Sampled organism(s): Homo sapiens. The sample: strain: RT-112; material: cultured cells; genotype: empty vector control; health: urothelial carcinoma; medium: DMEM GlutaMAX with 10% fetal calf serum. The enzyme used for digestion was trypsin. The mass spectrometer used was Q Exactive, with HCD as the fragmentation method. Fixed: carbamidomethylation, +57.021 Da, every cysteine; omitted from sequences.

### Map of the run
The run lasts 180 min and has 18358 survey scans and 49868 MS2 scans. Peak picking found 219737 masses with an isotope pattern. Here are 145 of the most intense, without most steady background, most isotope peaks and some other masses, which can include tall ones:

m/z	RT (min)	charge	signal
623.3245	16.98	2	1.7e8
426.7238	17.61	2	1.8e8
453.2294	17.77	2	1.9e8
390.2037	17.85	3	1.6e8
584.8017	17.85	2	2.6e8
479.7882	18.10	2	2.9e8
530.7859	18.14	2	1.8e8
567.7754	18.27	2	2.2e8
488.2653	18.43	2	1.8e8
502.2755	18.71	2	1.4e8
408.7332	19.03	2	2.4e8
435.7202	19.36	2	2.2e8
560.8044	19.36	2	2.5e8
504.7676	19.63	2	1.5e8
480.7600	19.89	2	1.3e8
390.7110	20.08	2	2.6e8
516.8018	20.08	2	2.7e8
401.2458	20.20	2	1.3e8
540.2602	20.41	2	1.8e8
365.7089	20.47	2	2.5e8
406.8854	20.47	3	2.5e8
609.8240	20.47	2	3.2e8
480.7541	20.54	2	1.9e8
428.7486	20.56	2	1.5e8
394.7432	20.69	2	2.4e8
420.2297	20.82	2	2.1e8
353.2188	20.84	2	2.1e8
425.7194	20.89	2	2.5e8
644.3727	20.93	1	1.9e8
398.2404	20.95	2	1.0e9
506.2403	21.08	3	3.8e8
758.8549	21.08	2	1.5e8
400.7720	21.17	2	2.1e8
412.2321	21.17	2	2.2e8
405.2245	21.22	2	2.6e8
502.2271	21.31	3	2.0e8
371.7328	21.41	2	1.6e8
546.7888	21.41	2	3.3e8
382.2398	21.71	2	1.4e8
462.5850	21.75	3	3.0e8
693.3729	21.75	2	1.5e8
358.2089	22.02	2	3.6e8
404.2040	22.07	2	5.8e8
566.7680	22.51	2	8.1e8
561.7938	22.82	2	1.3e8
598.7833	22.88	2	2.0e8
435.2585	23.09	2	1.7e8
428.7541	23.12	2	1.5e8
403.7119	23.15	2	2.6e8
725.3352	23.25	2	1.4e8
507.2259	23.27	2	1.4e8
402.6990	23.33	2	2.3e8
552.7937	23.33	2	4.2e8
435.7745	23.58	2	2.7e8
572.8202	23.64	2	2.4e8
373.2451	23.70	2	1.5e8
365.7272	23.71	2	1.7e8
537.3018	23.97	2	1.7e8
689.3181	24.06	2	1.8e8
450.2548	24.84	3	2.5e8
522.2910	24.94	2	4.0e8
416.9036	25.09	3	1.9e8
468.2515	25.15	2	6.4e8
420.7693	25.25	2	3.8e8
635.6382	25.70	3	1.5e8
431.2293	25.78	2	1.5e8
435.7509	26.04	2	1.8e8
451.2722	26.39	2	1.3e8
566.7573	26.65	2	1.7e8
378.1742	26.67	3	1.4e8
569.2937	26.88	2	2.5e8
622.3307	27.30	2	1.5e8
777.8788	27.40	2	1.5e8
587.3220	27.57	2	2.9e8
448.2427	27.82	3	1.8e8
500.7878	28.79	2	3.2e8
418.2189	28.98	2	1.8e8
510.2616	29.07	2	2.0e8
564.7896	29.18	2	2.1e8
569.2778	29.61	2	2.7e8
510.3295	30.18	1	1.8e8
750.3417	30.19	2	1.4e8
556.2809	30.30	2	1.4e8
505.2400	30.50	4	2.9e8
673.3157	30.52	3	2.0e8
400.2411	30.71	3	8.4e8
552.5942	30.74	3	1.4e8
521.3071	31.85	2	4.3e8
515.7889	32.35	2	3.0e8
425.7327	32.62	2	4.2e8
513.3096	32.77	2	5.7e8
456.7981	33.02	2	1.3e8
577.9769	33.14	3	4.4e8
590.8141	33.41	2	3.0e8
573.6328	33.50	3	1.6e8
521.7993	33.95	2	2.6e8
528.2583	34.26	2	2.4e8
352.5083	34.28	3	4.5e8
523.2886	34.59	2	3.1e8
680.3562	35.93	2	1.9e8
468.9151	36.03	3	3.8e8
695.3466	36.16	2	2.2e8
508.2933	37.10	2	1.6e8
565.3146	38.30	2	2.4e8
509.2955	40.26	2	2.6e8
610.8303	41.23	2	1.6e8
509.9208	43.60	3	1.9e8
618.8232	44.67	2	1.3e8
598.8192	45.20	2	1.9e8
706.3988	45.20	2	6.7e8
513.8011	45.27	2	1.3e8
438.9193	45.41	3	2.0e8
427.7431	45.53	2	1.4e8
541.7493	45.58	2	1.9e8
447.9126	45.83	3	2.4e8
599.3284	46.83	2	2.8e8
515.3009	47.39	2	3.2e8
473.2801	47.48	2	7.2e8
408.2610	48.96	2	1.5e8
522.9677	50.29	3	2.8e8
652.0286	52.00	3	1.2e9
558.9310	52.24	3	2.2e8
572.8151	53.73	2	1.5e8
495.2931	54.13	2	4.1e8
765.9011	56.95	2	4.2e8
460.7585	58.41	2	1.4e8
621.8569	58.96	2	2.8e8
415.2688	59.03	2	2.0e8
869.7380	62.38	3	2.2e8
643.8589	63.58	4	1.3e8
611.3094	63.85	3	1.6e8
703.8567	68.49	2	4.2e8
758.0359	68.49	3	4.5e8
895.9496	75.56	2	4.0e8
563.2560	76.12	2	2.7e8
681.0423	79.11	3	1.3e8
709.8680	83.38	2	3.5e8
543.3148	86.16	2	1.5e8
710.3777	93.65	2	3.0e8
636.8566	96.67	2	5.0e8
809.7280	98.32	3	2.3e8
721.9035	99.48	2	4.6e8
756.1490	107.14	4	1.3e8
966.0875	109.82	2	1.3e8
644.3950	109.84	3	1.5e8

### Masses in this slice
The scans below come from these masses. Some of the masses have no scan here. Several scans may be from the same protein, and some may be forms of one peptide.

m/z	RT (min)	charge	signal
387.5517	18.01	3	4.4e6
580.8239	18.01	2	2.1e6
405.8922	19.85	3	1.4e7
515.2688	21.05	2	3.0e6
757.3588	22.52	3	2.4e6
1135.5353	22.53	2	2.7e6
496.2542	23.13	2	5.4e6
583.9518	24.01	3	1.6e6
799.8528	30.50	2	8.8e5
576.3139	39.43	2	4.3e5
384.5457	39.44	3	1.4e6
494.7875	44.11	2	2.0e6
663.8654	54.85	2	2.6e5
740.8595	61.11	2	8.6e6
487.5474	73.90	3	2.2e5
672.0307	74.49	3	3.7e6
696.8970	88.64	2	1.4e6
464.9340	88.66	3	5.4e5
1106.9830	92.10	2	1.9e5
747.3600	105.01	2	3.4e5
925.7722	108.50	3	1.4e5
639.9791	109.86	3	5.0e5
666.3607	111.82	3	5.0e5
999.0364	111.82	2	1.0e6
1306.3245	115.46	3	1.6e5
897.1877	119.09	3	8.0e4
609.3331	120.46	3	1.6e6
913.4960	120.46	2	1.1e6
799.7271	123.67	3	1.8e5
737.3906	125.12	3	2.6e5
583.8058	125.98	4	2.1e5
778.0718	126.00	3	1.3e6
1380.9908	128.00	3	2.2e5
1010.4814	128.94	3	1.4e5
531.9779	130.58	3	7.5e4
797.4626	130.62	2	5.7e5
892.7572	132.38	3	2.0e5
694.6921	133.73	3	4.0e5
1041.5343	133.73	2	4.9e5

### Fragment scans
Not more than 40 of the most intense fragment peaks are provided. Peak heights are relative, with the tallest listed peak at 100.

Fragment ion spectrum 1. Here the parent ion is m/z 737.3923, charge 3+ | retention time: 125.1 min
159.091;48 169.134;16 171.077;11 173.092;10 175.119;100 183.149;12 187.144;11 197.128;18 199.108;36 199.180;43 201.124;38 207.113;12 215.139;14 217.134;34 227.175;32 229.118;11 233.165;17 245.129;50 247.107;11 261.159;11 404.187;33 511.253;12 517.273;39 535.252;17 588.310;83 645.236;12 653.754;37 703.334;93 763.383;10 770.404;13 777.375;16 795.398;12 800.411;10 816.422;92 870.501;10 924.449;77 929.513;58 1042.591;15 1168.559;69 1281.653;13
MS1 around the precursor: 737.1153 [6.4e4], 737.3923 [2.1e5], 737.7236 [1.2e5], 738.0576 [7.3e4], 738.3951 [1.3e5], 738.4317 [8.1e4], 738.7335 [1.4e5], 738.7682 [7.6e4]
Peptide call: KTLDDGFFPFIILDAINDR [99%]
Protein: YLP motif-containing protein 1 (YLPM1, P49750)
Interpreted peaks: 175.12 [y(1) +R], 404.19 [y(3) +ND], 517.27 [y(4) +I], 588.31 [y(5) +A], 703.33 [y(6) +D], 816.42 [y(7) +L], 929.51 [y(8) +I], 1042.59 [y(9) +I], 777.38 [b(7)], 924.45 [b(8) +F], 511.25 [b(9)++ +P], 1168.56 [b(10) +F], 1281.65 [b(11) +I], 187.14 [int TL-CO], 197.13 [int TL-H2O], 199.18 [int II-CO], 201.12 [int LD-CO], 215.14 [int TL], 217.13 [int FP-CO], 227.18 [int II], 229.12 [int LD], 233.17 [int FI-CO], 245.13 [int FP], 261.16 [int FI]

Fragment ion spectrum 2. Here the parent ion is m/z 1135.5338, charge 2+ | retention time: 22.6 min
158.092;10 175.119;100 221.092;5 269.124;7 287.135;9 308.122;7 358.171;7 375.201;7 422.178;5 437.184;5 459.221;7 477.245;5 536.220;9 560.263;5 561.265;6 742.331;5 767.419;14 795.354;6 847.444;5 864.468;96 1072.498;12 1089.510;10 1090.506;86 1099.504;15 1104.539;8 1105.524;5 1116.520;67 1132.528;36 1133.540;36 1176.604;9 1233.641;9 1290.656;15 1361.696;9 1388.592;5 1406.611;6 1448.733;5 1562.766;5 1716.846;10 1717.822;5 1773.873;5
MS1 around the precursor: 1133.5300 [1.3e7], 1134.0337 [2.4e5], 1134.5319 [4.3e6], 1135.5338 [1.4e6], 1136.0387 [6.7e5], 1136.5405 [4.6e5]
Peptide call: GGGGPGGGGPGGGSAGGPSQPPGGGGPGIR [90%]
Protein: Far upstream element-binding protein 2 (KHSRP, Q92945)
Interpreted peaks: 175.12 [y(1) +R], 767.42 [y(9)], 864.47 [y(10) +P], 1176.60 [y(13) +PSQ], 1233.64 [y(14) +G], 1290.66 [y(15) +G], 1361.70 [y(16) +A], 1448.73 [y(17) +S], 1562.77 [y(19) +GG], 1716.85 [y(21) +PG], 1773.87 [y(22) +G], 1406.61 [b(20)], 158.09 [y(1)-NH3], 847.44 [y(10)-NH3], 422.18 [b(7)-H2O], 536.22 [b(9)-H2O], 1388.59 [b(20)-H2O], 269.12 [int GGGP]

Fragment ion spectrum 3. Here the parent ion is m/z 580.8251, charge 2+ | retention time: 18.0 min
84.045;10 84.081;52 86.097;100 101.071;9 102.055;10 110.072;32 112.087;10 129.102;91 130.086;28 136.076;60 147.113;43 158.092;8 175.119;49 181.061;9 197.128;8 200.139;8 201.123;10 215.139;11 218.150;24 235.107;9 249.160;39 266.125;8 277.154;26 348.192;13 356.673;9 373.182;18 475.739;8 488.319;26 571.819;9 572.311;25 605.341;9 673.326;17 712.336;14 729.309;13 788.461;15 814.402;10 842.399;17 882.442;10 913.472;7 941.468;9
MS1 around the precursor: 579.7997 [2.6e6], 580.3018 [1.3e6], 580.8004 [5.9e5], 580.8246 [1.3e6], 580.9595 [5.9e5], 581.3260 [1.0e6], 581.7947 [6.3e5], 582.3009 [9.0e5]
Peptide call: RTDKGDLSLR [90%]
Protein: Tumor-associated calcium signal transducer 2 (TACSTD2, P09758)
Interpreted peaks: 175.12 [y(1) +R], 488.32 [y(4) +LSL], 788.46 [y(7) +KGD], 373.18 [b(3) +RTD], 673.33 [b(6) +KGD], 158.09 [y(1)-NH3], 571.82 [precursor-H2O++], 572.31 [precursor-NH3++], 84.08 [K-NH3 immonium], 86.10 [L/I immonium], 112.09 [R-NH3 immonium]

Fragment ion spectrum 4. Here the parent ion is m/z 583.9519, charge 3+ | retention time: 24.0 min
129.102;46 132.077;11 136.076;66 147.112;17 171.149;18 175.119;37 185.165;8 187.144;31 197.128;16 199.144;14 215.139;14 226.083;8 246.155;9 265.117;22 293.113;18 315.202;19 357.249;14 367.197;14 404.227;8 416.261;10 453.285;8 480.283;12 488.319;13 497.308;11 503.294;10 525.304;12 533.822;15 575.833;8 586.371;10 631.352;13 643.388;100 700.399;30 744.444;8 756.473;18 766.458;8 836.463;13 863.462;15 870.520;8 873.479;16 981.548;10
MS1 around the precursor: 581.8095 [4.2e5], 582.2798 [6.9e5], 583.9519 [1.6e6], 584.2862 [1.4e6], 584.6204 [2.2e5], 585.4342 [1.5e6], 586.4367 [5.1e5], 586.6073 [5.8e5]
Peptide call: NQEDNTGKYPDIISR [90%]
Protein: DNA ligase 1 (LIG1, P18858)
Interpreted peaks: 175.12 [y(1) +R], 488.32 [y(4) +IIS], 700.40 [y(6) +PD], 863.46 [y(7) +Y], 226.08 [b(2)-NH3], 136.08 [Y immonium]

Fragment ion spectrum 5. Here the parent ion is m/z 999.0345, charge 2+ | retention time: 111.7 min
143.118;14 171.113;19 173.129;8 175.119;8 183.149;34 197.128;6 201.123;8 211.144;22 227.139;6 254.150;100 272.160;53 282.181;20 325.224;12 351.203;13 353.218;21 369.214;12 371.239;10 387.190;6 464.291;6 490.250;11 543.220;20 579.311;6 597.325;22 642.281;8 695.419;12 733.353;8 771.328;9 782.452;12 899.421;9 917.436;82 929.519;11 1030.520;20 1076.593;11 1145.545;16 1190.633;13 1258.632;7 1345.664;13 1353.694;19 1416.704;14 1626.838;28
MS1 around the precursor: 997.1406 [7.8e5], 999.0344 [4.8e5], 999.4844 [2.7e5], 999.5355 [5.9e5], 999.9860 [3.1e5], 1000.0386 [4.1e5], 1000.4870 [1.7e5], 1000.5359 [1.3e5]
Peptide call: GLTVPIASIDIPSGWDVEK [99%]
Protein: NAD(P)H-hydrate epimerase (NAXE, Q8NCW5)
Interpreted peaks: 490.25 [y(4)], 733.35 [y(6) +GW], 917.44 [y(8) +PS], 1030.52 [y(9) +I], 1145.55 [y(10) +D], 1258.63 [y(11) +I], 1345.66 [y(12) +S], 1416.70 [y(13) +A], 1626.84 [y(15) +PI], 171.11 [b(2) +GL], 272.16 [b(3) +T], 899.42 [y(8)-H2O], 254.15 [b(3)-H2O], 353.22 [b(4)-H2O], 143.12 [a(2)], 173.13 [int TV-CO], 183.15 [int PI-CO], 197.13 [int VP], 201.12 [int TV], 211.14 [int PI], 282.18 [int PIA], 369.21 [int PIAS], 387.19 [int ASID], 543.22 [int PSGWD], 597.33 [int PIASID]

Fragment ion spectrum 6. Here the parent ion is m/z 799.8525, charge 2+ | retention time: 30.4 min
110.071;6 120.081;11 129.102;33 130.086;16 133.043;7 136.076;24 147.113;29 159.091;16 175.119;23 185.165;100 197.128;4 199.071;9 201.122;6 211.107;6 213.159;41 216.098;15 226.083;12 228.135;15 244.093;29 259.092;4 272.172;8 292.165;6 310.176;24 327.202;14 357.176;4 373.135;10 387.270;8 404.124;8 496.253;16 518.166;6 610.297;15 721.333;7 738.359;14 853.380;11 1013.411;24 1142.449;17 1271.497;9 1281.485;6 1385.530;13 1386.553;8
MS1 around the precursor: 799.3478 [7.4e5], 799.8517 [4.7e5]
Peptide call: not identified

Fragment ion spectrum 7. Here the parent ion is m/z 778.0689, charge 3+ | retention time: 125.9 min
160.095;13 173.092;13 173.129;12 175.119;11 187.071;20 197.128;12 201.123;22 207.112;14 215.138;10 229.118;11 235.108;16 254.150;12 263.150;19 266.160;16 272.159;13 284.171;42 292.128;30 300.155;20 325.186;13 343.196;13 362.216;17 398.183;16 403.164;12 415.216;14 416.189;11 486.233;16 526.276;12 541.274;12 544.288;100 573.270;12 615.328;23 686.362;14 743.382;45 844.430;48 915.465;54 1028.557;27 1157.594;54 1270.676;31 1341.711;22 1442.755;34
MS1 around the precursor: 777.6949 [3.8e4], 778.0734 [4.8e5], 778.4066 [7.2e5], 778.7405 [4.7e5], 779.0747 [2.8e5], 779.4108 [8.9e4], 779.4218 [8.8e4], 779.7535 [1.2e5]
Peptide call: ADIWSFGITAIELATGAAPYHK [99%]
Protein: Serine/threonine-protein kinase OSR1 (OXSR1, O95747)
Interpreted peaks: 284.17 [y(2) +HK], 544.29 [y(4) +PY], 615.33 [y(5) +A], 686.36 [y(6) +A], 743.38 [y(7) +G], 844.43 [y(8) +T], 915.47 [y(9) +A], 1028.56 [y(10) +L], 1157.59 [y(11) +E], 1270.68 [y(12) +I], 1341.71 [y(13) +A], 1442.76 [y(14) +T], 187.07 [b(2) +AD], 300.16 [b(3) +I], 486.23 [b(4) +W], 573.27 [b(5) +S], 266.16 [y(2)-H2O], 526.28 [y(4)-H2O], 272.16 [a(3)], 173.09 [int TA], 197.13 [int IT-H2O], 201.12 [int DI-CO], 207.11 [int SF-CO], 215.14 [int IT], 229.12 [int DI], 235.11 [int SF], 292.13 [int SFG], 343.20 [int GITA], 398.18 [int PYH], 415.22 [int TAIE]

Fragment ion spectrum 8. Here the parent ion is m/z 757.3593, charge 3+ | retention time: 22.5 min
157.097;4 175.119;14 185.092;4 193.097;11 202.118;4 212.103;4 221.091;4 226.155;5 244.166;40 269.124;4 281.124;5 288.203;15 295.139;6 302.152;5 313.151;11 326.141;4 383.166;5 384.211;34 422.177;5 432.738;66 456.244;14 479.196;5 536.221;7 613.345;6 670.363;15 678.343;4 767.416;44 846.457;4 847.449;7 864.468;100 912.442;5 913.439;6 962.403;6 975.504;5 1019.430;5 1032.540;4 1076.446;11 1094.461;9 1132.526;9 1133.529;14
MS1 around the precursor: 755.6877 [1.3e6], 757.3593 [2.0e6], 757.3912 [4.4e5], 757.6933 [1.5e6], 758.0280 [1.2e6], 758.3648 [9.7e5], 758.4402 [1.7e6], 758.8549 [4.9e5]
Same neutral mass as scan 2, in a different charge state and at about the same time. Recurring here: that scan's y(1), y(9) and y(10).
Peptide call: GGGGPGGGGPGGGSAGGPSQPPGGGGPGIR [90%]
Protein: Far upstream element-binding protein 2 (KHSRP, Q92945)
Interpreted peaks: 175.12 [y(1) +R], 288.20 [y(2) +I], 613.35 [y(7)], 670.36 [y(8) +G], 767.42 [y(9) +P], 384.21 [y(9)++], 864.47 [y(10) +P], 432.74 [y(10)++], 383.17 [b(6)], 1094.46 [b(17)], 847.45 [y(10)-NH3], 975.50 [y(11)-NH3], 422.18 [b(7)-H2O], 479.20 [b(8)-H2O], 536.22 [b(9)-H2O], 962.40 [b(15)-H2O], 1019.43 [b(16)-H2O], 1076.45 [b(17)-H2O], 157.10 [int PS-CO], 185.09 [int PS], 212.10 [int GGP], 269.12 [int GGGP], 295.14 [int PSQ-H2O], 313.15 [int PSQ]

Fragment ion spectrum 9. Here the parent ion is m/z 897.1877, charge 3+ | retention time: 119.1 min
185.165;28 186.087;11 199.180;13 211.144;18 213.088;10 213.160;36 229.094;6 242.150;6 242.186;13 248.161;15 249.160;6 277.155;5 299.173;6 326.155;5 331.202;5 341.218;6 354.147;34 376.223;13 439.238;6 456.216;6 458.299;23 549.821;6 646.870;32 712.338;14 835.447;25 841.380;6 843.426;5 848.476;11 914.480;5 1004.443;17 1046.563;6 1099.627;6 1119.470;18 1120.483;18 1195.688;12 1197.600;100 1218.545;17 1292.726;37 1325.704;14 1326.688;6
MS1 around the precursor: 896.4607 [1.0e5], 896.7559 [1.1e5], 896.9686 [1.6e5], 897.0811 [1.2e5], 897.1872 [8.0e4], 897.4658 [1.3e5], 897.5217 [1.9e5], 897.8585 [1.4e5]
Peptide call: VLYLNNNLLQVLPPHIFSGVPLTK [90%]
Protein: SLIT and NTRK-like protein 6 (SLITRK6, Q9H5Y7)
Interpreted peaks: 248.16 [y(2) +TK], 458.30 [y(4) +PL], 848.48 [y(8)], 549.82 [y(10)++ +HI], 1195.69 [y(11) +P], 1292.73 [y(12) +P], 646.87 [y(12)++], 213.16 [b(2) +VL], 376.22 [b(3) +Y], 185.17 [a(2)], 341.22 [int NLL], 456.22 [int LNNN]
Further peaks fit a co-eluting peptide: GQELAFPLSPDWQVDYESYTWR (3+), giving 186.09 [b(2)], 712.34 [y(5)], 841.38 [y(6)], 1004.44 [y(7)], 1119.47 [y(8)], 1218.55 [y(9)]

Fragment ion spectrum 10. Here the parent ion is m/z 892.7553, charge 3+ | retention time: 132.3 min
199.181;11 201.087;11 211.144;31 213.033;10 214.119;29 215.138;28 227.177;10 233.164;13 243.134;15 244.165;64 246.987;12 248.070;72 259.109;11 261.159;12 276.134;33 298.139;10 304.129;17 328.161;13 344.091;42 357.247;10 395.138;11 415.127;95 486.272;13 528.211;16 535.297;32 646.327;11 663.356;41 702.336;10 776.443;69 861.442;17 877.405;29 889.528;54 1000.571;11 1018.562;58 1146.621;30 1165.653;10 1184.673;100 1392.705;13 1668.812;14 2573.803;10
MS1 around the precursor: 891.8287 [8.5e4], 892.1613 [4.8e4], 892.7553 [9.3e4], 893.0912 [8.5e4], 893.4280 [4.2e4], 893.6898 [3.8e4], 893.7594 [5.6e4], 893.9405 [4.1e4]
Peptide call: SCFQPLFQFEDMQEIIQNFVR [99%]
Protein: Protein NDRG2 (NDRG2, Q9UN36)
Interpreted peaks: 535.30 [y(4)], 663.36 [y(5) +Q], 776.44 [y(6) +I], 889.53 [y(7) +I], 1018.56 [y(8) +E], 1146.62 [y(9) +Q], 1392.71 [y(11) +DM], 1668.81 [y(13) +FE], 248.07 [b(2) +SC], 395.14 [b(3) +F], 646.33 [y(5)-NH3], 1000.57 [y(8)-H2O], 486.27 [int FQPL]

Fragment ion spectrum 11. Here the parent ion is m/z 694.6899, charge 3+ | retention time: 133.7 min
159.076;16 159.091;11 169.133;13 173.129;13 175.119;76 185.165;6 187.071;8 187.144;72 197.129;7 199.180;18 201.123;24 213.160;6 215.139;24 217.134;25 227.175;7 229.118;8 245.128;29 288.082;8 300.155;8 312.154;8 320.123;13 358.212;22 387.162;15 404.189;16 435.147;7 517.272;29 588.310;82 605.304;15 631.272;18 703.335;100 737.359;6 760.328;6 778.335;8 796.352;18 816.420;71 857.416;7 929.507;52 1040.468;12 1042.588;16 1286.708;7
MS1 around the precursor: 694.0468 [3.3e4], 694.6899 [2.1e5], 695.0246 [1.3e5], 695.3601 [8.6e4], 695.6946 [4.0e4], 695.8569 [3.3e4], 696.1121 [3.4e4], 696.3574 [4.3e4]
Against scan 1, the neutral mass is about 128.11 Da lighter. Shared peaks include scan 1's y(1), y(3), y(4), y(5), y(6), y(7), y(8) and y(9). Moved by the same mass: scan 1's b(8) to 796.35 (b(7) here), b(10) to 1040.47 (b(9) here).
Peptide call: TLDDGFFPFIILDAINDR [99%]
Protein: YLP motif-containing protein 1 (YLPM1, P49750)
Interpreted peaks: 175.12 [y(1) +R], 404.19 [y(3) +ND], 517.27 [y(4) +I], 588.31 [y(5) +A], 703.34 [y(6) +D], 816.42 [y(7) +L], 929.51 [y(8) +I], 1042.59 [y(9) +I], 1286.71 [y(11) +PF], 215.14 [b(2) +TL], 796.35 [b(7)], 1040.47 [b(9) +PF], 387.16 [y(3)-NH3], 197.13 [b(2)-H2O], 312.15 [b(3)-H2O], 631.27 [b(6)-H2O], 778.34 [b(7)-H2O], 187.14 [a(2)], 159.08 [int DA-CO], 187.07 [int DA], 199.18 [int II-CO], 201.12 [int LD-CO], 217.13 [int FP-CO], 227.18 [int II], 229.12 [int LD], 245.13 [int FP], 288.08 [int DDG], 300.16 [int LDA], 320.12 [int DGF], 358.21 [int PFI]

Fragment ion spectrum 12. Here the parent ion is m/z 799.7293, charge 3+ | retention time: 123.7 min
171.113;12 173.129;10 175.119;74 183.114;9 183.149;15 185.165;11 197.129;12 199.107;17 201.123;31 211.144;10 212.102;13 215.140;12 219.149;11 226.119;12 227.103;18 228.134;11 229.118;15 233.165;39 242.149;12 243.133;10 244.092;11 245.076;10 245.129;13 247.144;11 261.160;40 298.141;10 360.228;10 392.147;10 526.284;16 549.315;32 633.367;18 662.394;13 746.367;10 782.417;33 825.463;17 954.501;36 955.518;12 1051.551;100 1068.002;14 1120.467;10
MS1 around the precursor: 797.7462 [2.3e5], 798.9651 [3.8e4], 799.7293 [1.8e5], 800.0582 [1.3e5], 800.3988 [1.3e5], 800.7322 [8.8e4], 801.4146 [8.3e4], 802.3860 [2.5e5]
Peptide call: DLIMDNCEELIPEYLNFIR [90%]
Protein: Putative heat shock protein HSP 90-alpha A4 (HSP90AA4P, Q58FG1)
Interpreted peaks: 175.12 [y(1) +R], 549.32 [y(4) +NFI], 662.39 [y(5) +L], 825.46 [y(6) +Y], 954.50 [y(7) +E], 1051.55 [y(8) +P], 526.28 [y(8)++], 229.12 [b(2) +DL], 201.12 [a(2)], 183.15 [int IP-CO], 199.11 [int PE-CO], 211.14 [int IP], 215.14 [int EL-CO], 227.10 [int PE], 228.13 [int LN], 233.17 [int FI-CO], 243.13 [int EL], 261.16 [int FI]

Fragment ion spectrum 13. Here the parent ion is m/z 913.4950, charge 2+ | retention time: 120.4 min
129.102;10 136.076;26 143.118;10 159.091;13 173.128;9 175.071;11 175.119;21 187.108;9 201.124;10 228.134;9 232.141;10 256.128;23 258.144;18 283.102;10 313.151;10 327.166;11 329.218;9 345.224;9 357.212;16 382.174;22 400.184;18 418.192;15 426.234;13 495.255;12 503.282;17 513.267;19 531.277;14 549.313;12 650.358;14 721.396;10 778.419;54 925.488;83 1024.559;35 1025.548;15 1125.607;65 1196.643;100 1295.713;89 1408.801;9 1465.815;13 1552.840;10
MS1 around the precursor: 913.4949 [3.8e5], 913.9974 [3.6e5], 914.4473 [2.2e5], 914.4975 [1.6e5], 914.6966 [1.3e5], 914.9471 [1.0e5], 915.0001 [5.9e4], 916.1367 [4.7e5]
Peptide call: SSVSGIVATVFGATGFLGR [99%]
Protein: NADH dehydrogenase [ubiquinone] 1 alpha subcomplex subunit 9, mitochondrial (NDUFA9, Q16795)
Interpreted peaks: 175.12 [y(1) +R], 232.14 [y(2) +G], 345.22 [y(3) +L], 549.31 [y(5) +GF], 650.36 [y(6) +T], 721.40 [y(7) +A], 778.42 [y(8) +G], 925.49 [y(9) +F], 1024.56 [y(10) +V], 1125.61 [y(11) +T], 1196.64 [y(12) +A], 1295.71 [y(13) +V], 1408.80 [y(14) +I], 1465.82 [y(15) +G], 1552.84 [y(16) +S], 175.07 [b(2) +SS], 418.19 [b(5) +VSG], 531.28 [b(6) +I], 256.13 [b(3)-H2O], 400.18 [b(5)-H2O], 513.27 [b(6)-H2O], 503.28 [a(6)], 173.13 [int TV-CO], 187.11 [int SV], 201.12 [int TV], 258.14 [int SGI], 357.21 [int VSGI]

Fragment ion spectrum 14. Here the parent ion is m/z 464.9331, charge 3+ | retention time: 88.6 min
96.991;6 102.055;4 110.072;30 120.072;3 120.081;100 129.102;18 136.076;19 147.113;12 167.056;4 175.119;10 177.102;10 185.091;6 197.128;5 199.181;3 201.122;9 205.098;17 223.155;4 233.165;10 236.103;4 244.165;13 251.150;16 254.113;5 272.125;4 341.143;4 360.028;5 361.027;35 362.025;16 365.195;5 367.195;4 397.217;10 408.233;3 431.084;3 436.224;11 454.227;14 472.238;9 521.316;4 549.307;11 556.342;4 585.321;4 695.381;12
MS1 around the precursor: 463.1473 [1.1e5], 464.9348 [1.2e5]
Peptide call: SPSSLLIANLHLQ [99%]
Protein: Protein FAM91A1 (FAM91A1, Q658Y4)
Interpreted peaks: 397.22 [y(3) +HLQ], 695.38 [y(6) +ANL], 185.09 [b(2) +SP], 272.13 [b(3) +S], 472.24 [b(5) +SL], 585.32 [b(6) +L], 254.11 [b(3)-H2O], 341.14 [b(4)-H2O], 454.23 [b(5)-H2O], 110.07 [H immonium]

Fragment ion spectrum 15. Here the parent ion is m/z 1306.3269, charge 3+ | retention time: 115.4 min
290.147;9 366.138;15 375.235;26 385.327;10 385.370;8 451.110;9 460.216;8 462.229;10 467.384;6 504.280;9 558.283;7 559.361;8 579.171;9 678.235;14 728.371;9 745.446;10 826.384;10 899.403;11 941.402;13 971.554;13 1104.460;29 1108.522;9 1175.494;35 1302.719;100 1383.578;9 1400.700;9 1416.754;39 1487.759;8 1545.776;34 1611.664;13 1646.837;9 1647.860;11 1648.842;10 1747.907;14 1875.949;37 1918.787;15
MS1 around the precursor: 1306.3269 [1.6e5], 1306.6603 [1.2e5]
Peptide call: SQQDTFLPHVECGTITLIGATTENPSFQVNAALLSR isolated at M+1 [85%]; something else [15%]
Protein: ATPase WRNIP1 (WRNIP1, Q96S55)
Interpreted peaks: 375.24 [y(3) +LSR], 559.36 [y(5) +AL], 971.55 [y(9)], 1302.72 [y(12) +PSF], 1416.75 [y(13) +N], 1545.78 [y(14) +E], 1646.84 [y(15) +T], 1747.91 [y(16) +T], 1875.95 [y(18) +GA], 899.40 [b(16)-NH3++], 460.22 [int PSFQ]

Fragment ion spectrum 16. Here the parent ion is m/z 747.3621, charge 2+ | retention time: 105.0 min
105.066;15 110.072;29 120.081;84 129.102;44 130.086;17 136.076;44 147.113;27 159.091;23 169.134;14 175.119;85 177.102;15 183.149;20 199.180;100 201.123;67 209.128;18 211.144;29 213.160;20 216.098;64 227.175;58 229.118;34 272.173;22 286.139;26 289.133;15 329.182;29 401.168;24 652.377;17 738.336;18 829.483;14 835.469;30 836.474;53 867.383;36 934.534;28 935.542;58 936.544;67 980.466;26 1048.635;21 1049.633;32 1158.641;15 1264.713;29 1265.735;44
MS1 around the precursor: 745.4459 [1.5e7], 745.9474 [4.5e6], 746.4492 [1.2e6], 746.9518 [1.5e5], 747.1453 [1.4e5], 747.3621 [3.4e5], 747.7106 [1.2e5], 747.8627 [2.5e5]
Peptide call: DLGDLIEATEFDR [99%]
Protein: TELO2-interacting protein 2 (TTI2, Q6NXR4)
Interpreted peaks: 175.12 [y(1) +R], 738.34 [y(6)], 867.38 [y(7) +E], 980.47 [y(8) +I], 229.12 [b(2) +DL], 286.14 [b(3) +G], 401.17 [b(4) +D], 201.12 [a(2)], 120.08 [F immonium]

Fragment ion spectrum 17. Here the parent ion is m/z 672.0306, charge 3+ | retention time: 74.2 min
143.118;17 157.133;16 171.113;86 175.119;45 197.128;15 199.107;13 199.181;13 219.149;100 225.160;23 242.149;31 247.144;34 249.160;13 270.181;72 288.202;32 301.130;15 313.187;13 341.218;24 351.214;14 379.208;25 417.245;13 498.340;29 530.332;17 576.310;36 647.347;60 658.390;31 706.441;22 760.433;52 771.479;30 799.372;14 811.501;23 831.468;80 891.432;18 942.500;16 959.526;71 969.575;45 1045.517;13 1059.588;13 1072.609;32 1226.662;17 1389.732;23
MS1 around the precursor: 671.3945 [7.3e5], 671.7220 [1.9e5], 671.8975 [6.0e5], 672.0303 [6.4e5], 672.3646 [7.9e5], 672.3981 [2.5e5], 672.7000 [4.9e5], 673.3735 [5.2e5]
Peptide call: FVAAVHYEQPTIQIELR [99%]
Protein: Tumor-associated calcium signal transducer 2 (TACSTD2, P09758)
Interpreted peaks: 175.12 [y(1) +R], 288.20 [y(2) +L], 417.25 [y(3) +E], 530.33 [y(4) +I], 658.39 [y(5) +Q], 771.48 [y(6) +I], 969.58 [y(8) +PT], 1226.66 [y(10) +EQ], 1389.73 [y(11) +Y], 247.14 [b(2) +FV], 1045.52 [b(9)], 219.15 [a(2)], 242.15 [int VAA], 341.22 [int VAAV], 379.21 [int AAVH]

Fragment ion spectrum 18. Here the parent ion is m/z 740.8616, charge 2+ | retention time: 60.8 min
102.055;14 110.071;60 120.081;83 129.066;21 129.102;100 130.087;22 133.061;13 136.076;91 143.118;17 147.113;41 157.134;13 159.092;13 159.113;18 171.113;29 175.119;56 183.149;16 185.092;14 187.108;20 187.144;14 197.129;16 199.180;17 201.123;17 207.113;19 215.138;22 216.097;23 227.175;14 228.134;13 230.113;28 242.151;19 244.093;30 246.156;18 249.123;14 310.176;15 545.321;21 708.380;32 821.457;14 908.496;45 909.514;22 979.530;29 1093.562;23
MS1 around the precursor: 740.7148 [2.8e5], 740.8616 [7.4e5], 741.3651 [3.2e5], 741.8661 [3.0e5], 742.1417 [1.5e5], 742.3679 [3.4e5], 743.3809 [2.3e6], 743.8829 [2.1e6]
Peptide call: GSDQNASLYWLAR [99%]
Protein: ATPase WRNIP1 (WRNIP1, Q96S55)
Interpreted peaks: 175.12 [y(1) +R], 246.16 [y(2) +A], 545.32 [y(4) +WL], 708.38 [y(5) +Y], 821.46 [y(6) +L], 908.50 [y(7) +S], 979.53 [y(8) +A], 1093.56 [y(9) +N], 136.08 [Y immonium], 159.09 [W immonium]

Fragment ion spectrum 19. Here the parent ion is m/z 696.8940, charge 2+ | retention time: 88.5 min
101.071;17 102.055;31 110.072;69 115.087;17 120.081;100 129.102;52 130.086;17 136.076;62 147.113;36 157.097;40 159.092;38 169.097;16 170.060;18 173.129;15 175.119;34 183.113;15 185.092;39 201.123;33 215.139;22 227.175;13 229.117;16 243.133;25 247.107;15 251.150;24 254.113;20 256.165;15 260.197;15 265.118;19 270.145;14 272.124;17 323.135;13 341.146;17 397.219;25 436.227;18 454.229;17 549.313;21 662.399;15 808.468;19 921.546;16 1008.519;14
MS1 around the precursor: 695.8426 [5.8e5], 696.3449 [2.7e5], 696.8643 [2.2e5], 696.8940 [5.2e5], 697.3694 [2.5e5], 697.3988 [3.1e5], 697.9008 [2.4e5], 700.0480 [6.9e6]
Same neutral mass as scan 14, in a different charge state and at about the same time. Recurring here: scan 14's b(2), b(3) and y(3).
Peptide call: SPSSLLIANLHLQ [90%]
Protein: Protein FAM91A1 (FAM91A1, Q658Y4)
Interpreted peaks: 397.22 [y(3) +HLQ], 808.47 [y(7)], 921.55 [y(8) +L], 185.09 [b(2) +SP], 272.12 [b(3) +S], 243.13 [y(2)-NH3], 254.11 [b(3)-H2O], 341.15 [b(4)-H2O], 454.23 [b(5)-H2O], 157.10 [a(2)], 436.23 [int ANLH], 101.07 [Q immonium], 110.07 [H immonium]

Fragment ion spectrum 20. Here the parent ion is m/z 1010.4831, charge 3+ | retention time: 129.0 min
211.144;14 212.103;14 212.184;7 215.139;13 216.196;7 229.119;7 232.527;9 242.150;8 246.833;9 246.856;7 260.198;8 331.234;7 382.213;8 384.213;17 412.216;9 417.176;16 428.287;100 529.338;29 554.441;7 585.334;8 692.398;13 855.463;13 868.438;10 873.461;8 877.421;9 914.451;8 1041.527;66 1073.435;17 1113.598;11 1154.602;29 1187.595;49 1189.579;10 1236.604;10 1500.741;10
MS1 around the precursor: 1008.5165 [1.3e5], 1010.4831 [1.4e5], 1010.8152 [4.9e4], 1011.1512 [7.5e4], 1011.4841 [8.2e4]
Peptide call: AVSEECSYFLQTLCSVLGEYYTPALK isolated at M+1 [90%]
Protein: A-kinase anchor protein 9 (AKAP9, Q99996)
Interpreted peaks: 260.20 [y(2) +LK], 331.23 [y(3) +A], 428.29 [y(4) +P], 529.34 [y(5) +T], 692.40 [y(6) +Y], 855.46 [y(7) +Y], 1041.53 [y(9) +GE], 1154.60 [y(10) +L], 1500.74 [y(13) +CSV], 1073.44 [b(9)], 215.14 [int TL], 242.15 [int LQ]

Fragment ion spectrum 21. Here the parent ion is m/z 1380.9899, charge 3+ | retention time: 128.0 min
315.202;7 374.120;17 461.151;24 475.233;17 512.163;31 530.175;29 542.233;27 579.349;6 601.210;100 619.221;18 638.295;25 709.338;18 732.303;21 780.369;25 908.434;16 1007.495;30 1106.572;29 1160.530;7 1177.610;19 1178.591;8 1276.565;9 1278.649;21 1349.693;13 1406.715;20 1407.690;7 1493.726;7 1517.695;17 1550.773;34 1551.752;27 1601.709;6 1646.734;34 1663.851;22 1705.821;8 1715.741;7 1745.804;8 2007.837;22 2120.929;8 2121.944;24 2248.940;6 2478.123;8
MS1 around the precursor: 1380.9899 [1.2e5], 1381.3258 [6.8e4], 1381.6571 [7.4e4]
Peptide call: (+43.01)-SEDSSALPWSINRDDYELQEVIGSGATAVVQAAYCAPK [25%]; something else [75%]
Protein: Serine/threonine-protein kinase OSR1 (OXSR1, O95747), if the peptide is right
Interpreted peaks: 315.20 [y(3) +APK], 475.23 [y(4) +C], 638.30 [y(5) +Y], 709.34 [y(6) +A], 780.37 [y(7) +A], 908.43 [y(8) +Q], 1007.50 [y(9) +V], 1106.57 [y(10) +V], 1177.61 [y(11) +A], 1278.65 [y(12) +T], 1349.69 [y(13) +A], 1406.72 [y(14) +G], 1493.73 [y(15) +S], 1550.77 [y(16) +G], 1663.85 [y(17) +I], 1601.71 [b(14)], 2121.94 [b(18)], 2478.12 [b(21) +QEV]

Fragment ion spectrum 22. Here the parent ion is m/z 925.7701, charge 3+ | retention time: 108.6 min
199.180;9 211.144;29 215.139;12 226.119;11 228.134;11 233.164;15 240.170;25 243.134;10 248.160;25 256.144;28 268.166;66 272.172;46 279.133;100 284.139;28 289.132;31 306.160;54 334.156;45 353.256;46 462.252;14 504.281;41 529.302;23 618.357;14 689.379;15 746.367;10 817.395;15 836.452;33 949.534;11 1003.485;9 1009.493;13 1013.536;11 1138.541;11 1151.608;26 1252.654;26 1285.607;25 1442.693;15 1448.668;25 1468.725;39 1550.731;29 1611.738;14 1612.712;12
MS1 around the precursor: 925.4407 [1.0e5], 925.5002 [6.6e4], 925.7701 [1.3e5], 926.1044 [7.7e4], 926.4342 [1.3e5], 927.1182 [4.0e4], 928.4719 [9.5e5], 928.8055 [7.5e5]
Peptide call: WFILTDNCLYYFEYTTDKEPR isolated at M+1 [90%]
Protein: Cytohesin-1 (CYTH1, Q15438) (or a close relative)
Interpreted peaks: 272.17 [y(2) +PR], 1009.49 [y(8)], 1138.54 [y(9) +E], 1285.61 [y(10) +F], 1448.67 [y(11) +Y], 1611.74 [y(12) +Y], 334.16 [b(2) +WF], 306.16 [a(2)]

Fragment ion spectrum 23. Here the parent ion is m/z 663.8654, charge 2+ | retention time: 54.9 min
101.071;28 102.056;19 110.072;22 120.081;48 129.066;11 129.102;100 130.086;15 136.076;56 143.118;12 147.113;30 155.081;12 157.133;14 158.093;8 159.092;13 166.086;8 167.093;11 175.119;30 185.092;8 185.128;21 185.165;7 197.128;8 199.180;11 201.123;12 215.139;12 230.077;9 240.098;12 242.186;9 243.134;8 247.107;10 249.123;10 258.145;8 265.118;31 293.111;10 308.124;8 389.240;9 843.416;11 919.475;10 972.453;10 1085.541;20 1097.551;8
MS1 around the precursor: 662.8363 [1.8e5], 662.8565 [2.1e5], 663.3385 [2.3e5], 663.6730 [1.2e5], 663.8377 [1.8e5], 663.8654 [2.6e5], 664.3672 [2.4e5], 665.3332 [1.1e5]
Peptide call: LKLEWVYGYR [90%]
Protein: Echinoderm microtubule-associated protein-like 2 (EML2, O95834) (or a close relative)
Interpreted peaks: 175.12 [y(1) +R], 843.42 [y(6)], 972.45 [y(7) +E], 1085.54 [y(8) +L], 242.19 [b(2) +LK], 158.09 [y(1)-NH3], 102.06 [E immonium], 136.08 [Y immonium], 159.09 [W immonium]

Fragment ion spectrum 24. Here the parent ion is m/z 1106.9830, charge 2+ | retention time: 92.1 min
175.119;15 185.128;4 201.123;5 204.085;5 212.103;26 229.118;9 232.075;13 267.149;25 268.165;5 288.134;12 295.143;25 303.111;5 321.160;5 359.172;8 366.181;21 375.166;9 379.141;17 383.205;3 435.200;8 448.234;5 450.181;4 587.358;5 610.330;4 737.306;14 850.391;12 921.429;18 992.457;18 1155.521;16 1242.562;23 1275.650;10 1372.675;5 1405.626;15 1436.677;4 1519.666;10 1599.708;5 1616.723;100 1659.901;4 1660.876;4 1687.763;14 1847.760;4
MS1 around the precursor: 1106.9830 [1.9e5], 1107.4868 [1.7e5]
Peptide call: FFACAPNYSYAALCECLR [99%]
Protein: NudC domain-containing protein 1 (NUDCD1, Q96RS6)
Interpreted peaks: 175.12 [y(1) +R], 448.23 [y(3) +CL], 737.31 [y(5) +CE], 850.39 [y(6) +L], 921.43 [y(7) +A], 992.46 [y(8) +A], 1155.52 [y(9) +Y], 1242.56 [y(10) +S], 1405.63 [y(11) +Y], 1519.67 [y(12) +N], 1616.72 [y(13) +P], 1687.76 [y(14) +A], 295.14 [b(2) +FF], 366.18 [b(3) +A], 1599.71 [y(13)-NH3], 267.15 [a(2)], 185.13 [int AL], 212.10 [int PN], 232.08 [int AC], 303.11 [int ACA], 375.17 [int PNY], 379.14 [int FAC], 450.18 [int FACA]

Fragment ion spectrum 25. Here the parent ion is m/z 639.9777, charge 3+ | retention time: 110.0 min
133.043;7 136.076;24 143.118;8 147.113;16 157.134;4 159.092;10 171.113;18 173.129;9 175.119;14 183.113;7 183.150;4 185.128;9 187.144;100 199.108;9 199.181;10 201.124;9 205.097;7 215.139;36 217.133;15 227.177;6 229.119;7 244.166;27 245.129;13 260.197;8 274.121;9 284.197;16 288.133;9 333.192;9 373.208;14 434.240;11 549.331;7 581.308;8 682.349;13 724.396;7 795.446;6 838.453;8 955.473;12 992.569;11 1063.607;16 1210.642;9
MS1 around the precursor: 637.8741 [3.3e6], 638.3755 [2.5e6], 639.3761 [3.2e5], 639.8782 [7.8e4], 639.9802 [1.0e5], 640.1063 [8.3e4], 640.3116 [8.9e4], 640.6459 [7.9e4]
Peptide call: FPFSENQICLTFTWK [99%]
Protein: Programmed cell death 6-interacting protein (PDCD6IP, Q8WUM4)
Interpreted peaks: 147.11 [y(1) +K], 333.19 [y(2) +W], 434.24 [y(3) +T], 581.31 [y(4) +F], 682.35 [y(5) +T], 795.45 [y(6) +L], 955.47 [y(7) +C], 245.13 [b(2) +FP], 217.13 [a(2)], 133.04 [C(cam) immonium], 159.09 [W immonium]

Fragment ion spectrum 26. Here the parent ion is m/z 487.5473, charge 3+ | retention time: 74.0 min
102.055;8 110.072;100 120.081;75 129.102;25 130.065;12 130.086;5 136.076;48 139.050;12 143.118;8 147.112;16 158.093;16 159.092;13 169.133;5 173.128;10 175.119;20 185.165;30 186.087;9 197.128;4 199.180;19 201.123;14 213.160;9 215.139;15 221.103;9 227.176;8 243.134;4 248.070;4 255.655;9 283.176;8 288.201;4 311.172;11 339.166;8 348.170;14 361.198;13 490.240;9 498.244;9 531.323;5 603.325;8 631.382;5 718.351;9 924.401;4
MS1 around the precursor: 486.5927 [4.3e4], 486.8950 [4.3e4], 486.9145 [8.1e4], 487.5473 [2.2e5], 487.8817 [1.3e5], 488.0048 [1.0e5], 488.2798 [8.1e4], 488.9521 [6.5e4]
Peptide call: NASCYFDIEWR [99%]
Protein: Fascin (FSCN1, Q16658)
Interpreted peaks: 175.12 [y(1) +R], 361.20 [y(2) +W], 490.24 [y(3) +E], 603.33 [y(4) +I], 718.35 [y(5) +D], 186.09 [b(2) +NA], 158.09 [a(2)], 102.06 [E immonium], 120.08 [F immonium], 136.08 [Y immonium], 159.09 [W immonium]

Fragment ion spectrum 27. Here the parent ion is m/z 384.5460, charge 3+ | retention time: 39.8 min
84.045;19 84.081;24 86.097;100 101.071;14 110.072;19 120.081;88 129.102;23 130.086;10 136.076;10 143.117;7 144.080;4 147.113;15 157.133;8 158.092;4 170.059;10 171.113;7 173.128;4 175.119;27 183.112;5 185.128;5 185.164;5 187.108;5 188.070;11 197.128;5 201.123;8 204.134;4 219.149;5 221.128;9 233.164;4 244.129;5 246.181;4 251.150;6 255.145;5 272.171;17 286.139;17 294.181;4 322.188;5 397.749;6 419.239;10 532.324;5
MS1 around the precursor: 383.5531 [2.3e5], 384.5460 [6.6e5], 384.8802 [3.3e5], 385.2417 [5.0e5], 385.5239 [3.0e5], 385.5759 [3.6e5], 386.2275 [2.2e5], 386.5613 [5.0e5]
Peptide call: KDFTQLFPR [99%]
Protein: Mitogen-activated protein kinase 13 (MAPK13, O15264)
Interpreted peaks: 175.12 [y(1) +R], 272.17 [y(2) +P], 419.24 [y(3) +F], 532.32 [y(4) +L], 244.13 [b(2) +KD], 158.09 [y(1)-NH3], 255.15 [y(2)-NH3], 84.05 [Q-NH3 immonium], 84.08 [K-NH3 immonium], 86.10 [L/I immonium], 101.07 [Q immonium], 120.08 [F immonium]

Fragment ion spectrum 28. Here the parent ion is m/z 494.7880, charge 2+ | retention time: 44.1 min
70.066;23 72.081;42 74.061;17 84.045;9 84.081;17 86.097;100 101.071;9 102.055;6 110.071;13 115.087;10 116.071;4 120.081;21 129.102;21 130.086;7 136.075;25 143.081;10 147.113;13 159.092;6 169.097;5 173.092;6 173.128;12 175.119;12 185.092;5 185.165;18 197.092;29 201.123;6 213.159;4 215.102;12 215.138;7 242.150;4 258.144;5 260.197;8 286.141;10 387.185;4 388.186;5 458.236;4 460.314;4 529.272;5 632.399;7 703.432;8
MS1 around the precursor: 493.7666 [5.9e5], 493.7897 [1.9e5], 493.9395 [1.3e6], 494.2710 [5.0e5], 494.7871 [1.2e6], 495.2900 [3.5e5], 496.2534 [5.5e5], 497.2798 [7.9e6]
Peptide call: (+42.01)-TAAATATVLK [99%]
Protein: Pleckstrin homology-like domain family A member 3 (PHLDA3, Q9Y5J5)
Interpreted peaks: 147.11 [y(1) +K], 260.20 [y(2) +L], 460.31 [y(4) +TV], 632.40 [y(6) +TA], 703.43 [y(7) +A], 215.10 [b(2) +(+42.01)-TA], 286.14 [b(3) +A], 129.10 [y(1)-H2O], 130.09 [y(1)-NH3], 197.09 [b(2)-H2O], 116.07 [a(1)], 258.14 [a(3)], 115.09 [int AA-CO], 143.08 [int AA], 173.09 [int AT], 173.13 [int TV-CO], 185.17 [int VL-CO], 201.12 [int TV], 213.16 [int VL], 72.08 [V immonium], 74.06 [T immonium], 84.08 [K-NH3 immonium], 86.10 [L/I immonium]

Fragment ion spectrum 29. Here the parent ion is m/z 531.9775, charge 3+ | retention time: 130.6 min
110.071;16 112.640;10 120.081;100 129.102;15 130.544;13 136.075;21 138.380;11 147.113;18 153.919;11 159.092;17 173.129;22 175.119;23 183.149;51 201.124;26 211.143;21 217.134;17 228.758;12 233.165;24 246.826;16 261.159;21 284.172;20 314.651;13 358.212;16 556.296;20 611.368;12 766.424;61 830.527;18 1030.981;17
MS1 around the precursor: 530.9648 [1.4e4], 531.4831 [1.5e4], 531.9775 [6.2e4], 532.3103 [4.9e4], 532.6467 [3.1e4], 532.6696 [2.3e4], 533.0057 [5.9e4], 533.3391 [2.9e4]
Peptide call: LFLPFPLPLFAYR [90%]
Protein: NADH dehydrogenase [ubiquinone] 1 alpha subcomplex subunit 9, mitochondrial (NDUFA9, Q16795)
Interpreted peaks: 175.12 [y(1) +R], 556.30 [y(4) +FAY], 766.42 [y(6) +PL], 261.16 [b(2) +LF], 233.17 [a(2)], 183.15 [int LP-CO], 211.14 [int LP], 358.21 [int FLP], 120.08 [F immonium], 136.08 [Y immonium]

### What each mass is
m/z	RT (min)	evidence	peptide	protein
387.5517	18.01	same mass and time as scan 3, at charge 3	RTDKGDLSLR	TACSTD2
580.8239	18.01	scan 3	RTDKGDLSLR	TACSTD2
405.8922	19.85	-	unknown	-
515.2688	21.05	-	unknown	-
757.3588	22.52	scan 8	GGGGPGGGGPGGGSAGGPSQPPGGGGPGIR	KHSRP
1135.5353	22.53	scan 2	GGGGPGGGGPGGGSAGGPSQPPGGGGPGIR	KHSRP
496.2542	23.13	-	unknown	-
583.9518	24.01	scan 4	NQEDNTGKYPDIISR	LIG1
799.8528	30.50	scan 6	unknown	-
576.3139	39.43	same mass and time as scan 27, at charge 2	KDFTQLFPR	MAPK13
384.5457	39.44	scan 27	KDFTQLFPR	MAPK13
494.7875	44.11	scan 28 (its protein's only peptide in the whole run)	(+42.01)-TAAATATVLK	PHLDA3 (rests on one peptide)
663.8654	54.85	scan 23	LKLEWVYGYR	EML2 (or a close relative)
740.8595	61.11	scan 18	GSDQNASLYWLAR	WRNIP1
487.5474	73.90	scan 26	NASCYFDIEWR	FSCN1
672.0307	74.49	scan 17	FVAAVHYEQPTIQIELR	TACSTD2
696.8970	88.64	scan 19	SPSSLLIANLHLQ	FAM91A1
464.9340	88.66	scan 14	SPSSLLIANLHLQ	FAM91A1
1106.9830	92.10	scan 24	FFACAPNYSYAALCECLR	NUDCD1
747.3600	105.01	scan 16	DLGDLIEATEFDR	TTI2
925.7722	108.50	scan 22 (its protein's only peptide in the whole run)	WFILTDNCLYYFEYTTDKEPR isolated at M+1	CYTH1 (or a close relative) (rests on one peptide)
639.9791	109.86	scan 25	FPFSENQICLTFTWK	PDCD6IP
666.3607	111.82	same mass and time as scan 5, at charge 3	GLTVPIASIDIPSGWDVEK	NAXE
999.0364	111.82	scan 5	GLTVPIASIDIPSGWDVEK	NAXE
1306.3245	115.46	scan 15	SQQDTFLPHVECGTITLIGATTENPSFQVNAALLSR isolated at M+1	WRNIP1
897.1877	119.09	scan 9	VLYLNNNLLQVLPPHIFSGVPLTK	SLITRK6
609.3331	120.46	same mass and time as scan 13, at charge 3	SSVSGIVATVFGATGFLGR	NDUFA9
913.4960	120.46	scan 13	SSVSGIVATVFGATGFLGR	NDUFA9
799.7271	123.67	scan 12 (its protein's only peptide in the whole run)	DLIMDNCEELIPEYLNFIR	HSP90AA4P (rests on one peptide)
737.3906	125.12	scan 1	KTLDDGFFPFIILDAINDR	YLPM1
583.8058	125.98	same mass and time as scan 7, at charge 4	ADIWSFGITAIELATGAAPYHK	OXSR1
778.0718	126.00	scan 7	ADIWSFGITAIELATGAAPYHK	OXSR1
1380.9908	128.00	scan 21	(+43.01)-SEDSSALPWSINRDDYELQEVIGSGATAVVQAAYCAPK (only a guess)	OXSR1, if the peptide is right
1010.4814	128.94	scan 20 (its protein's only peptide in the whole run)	AVSEECSYFLQTLCSVLGEYYTPALK isolated at M+1	AKAP9 (rests on one peptide)
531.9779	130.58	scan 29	LFLPFPLPLFAYR	NDUFA9
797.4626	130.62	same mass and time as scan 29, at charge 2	LFLPFPLPLFAYR	NDUFA9
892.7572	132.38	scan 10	SCFQPLFQFEDMQEIIQNFVR	NDRG2
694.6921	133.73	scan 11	TLDDGFFPFIILDAINDR	YLPM1
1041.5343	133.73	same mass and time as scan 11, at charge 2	TLDDGFFPFIILDAINDR	YLPM1

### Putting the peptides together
- Scans 1 and 11: 2 peptides of YLP motif-containing protein 1 (YLPM1, P49750). These scans cover residues 1919-1937 of its 2146 residues.
- Scans 3 and 17: 2 peptides of Tumor-associated calcium signal transducer 2 (TACSTD2, P09758). These scans cover residues 135-144 and 190-206 of its 323 residues.
- Scans 13 and 29: 2 peptides of NADH dehydrogenase [ubiquinone] 1 alpha subcomplex subunit 9, mitochondrial (NDUFA9, Q16795). These scans cover residues 49-67 and 287-299 of its 377 residues.
- Scans 15 and 18: 2 peptides of ATPase WRNIP1 (WRNIP1, Q96S55). These scans cover residues 336-371 and 512-524 of its 665 residues.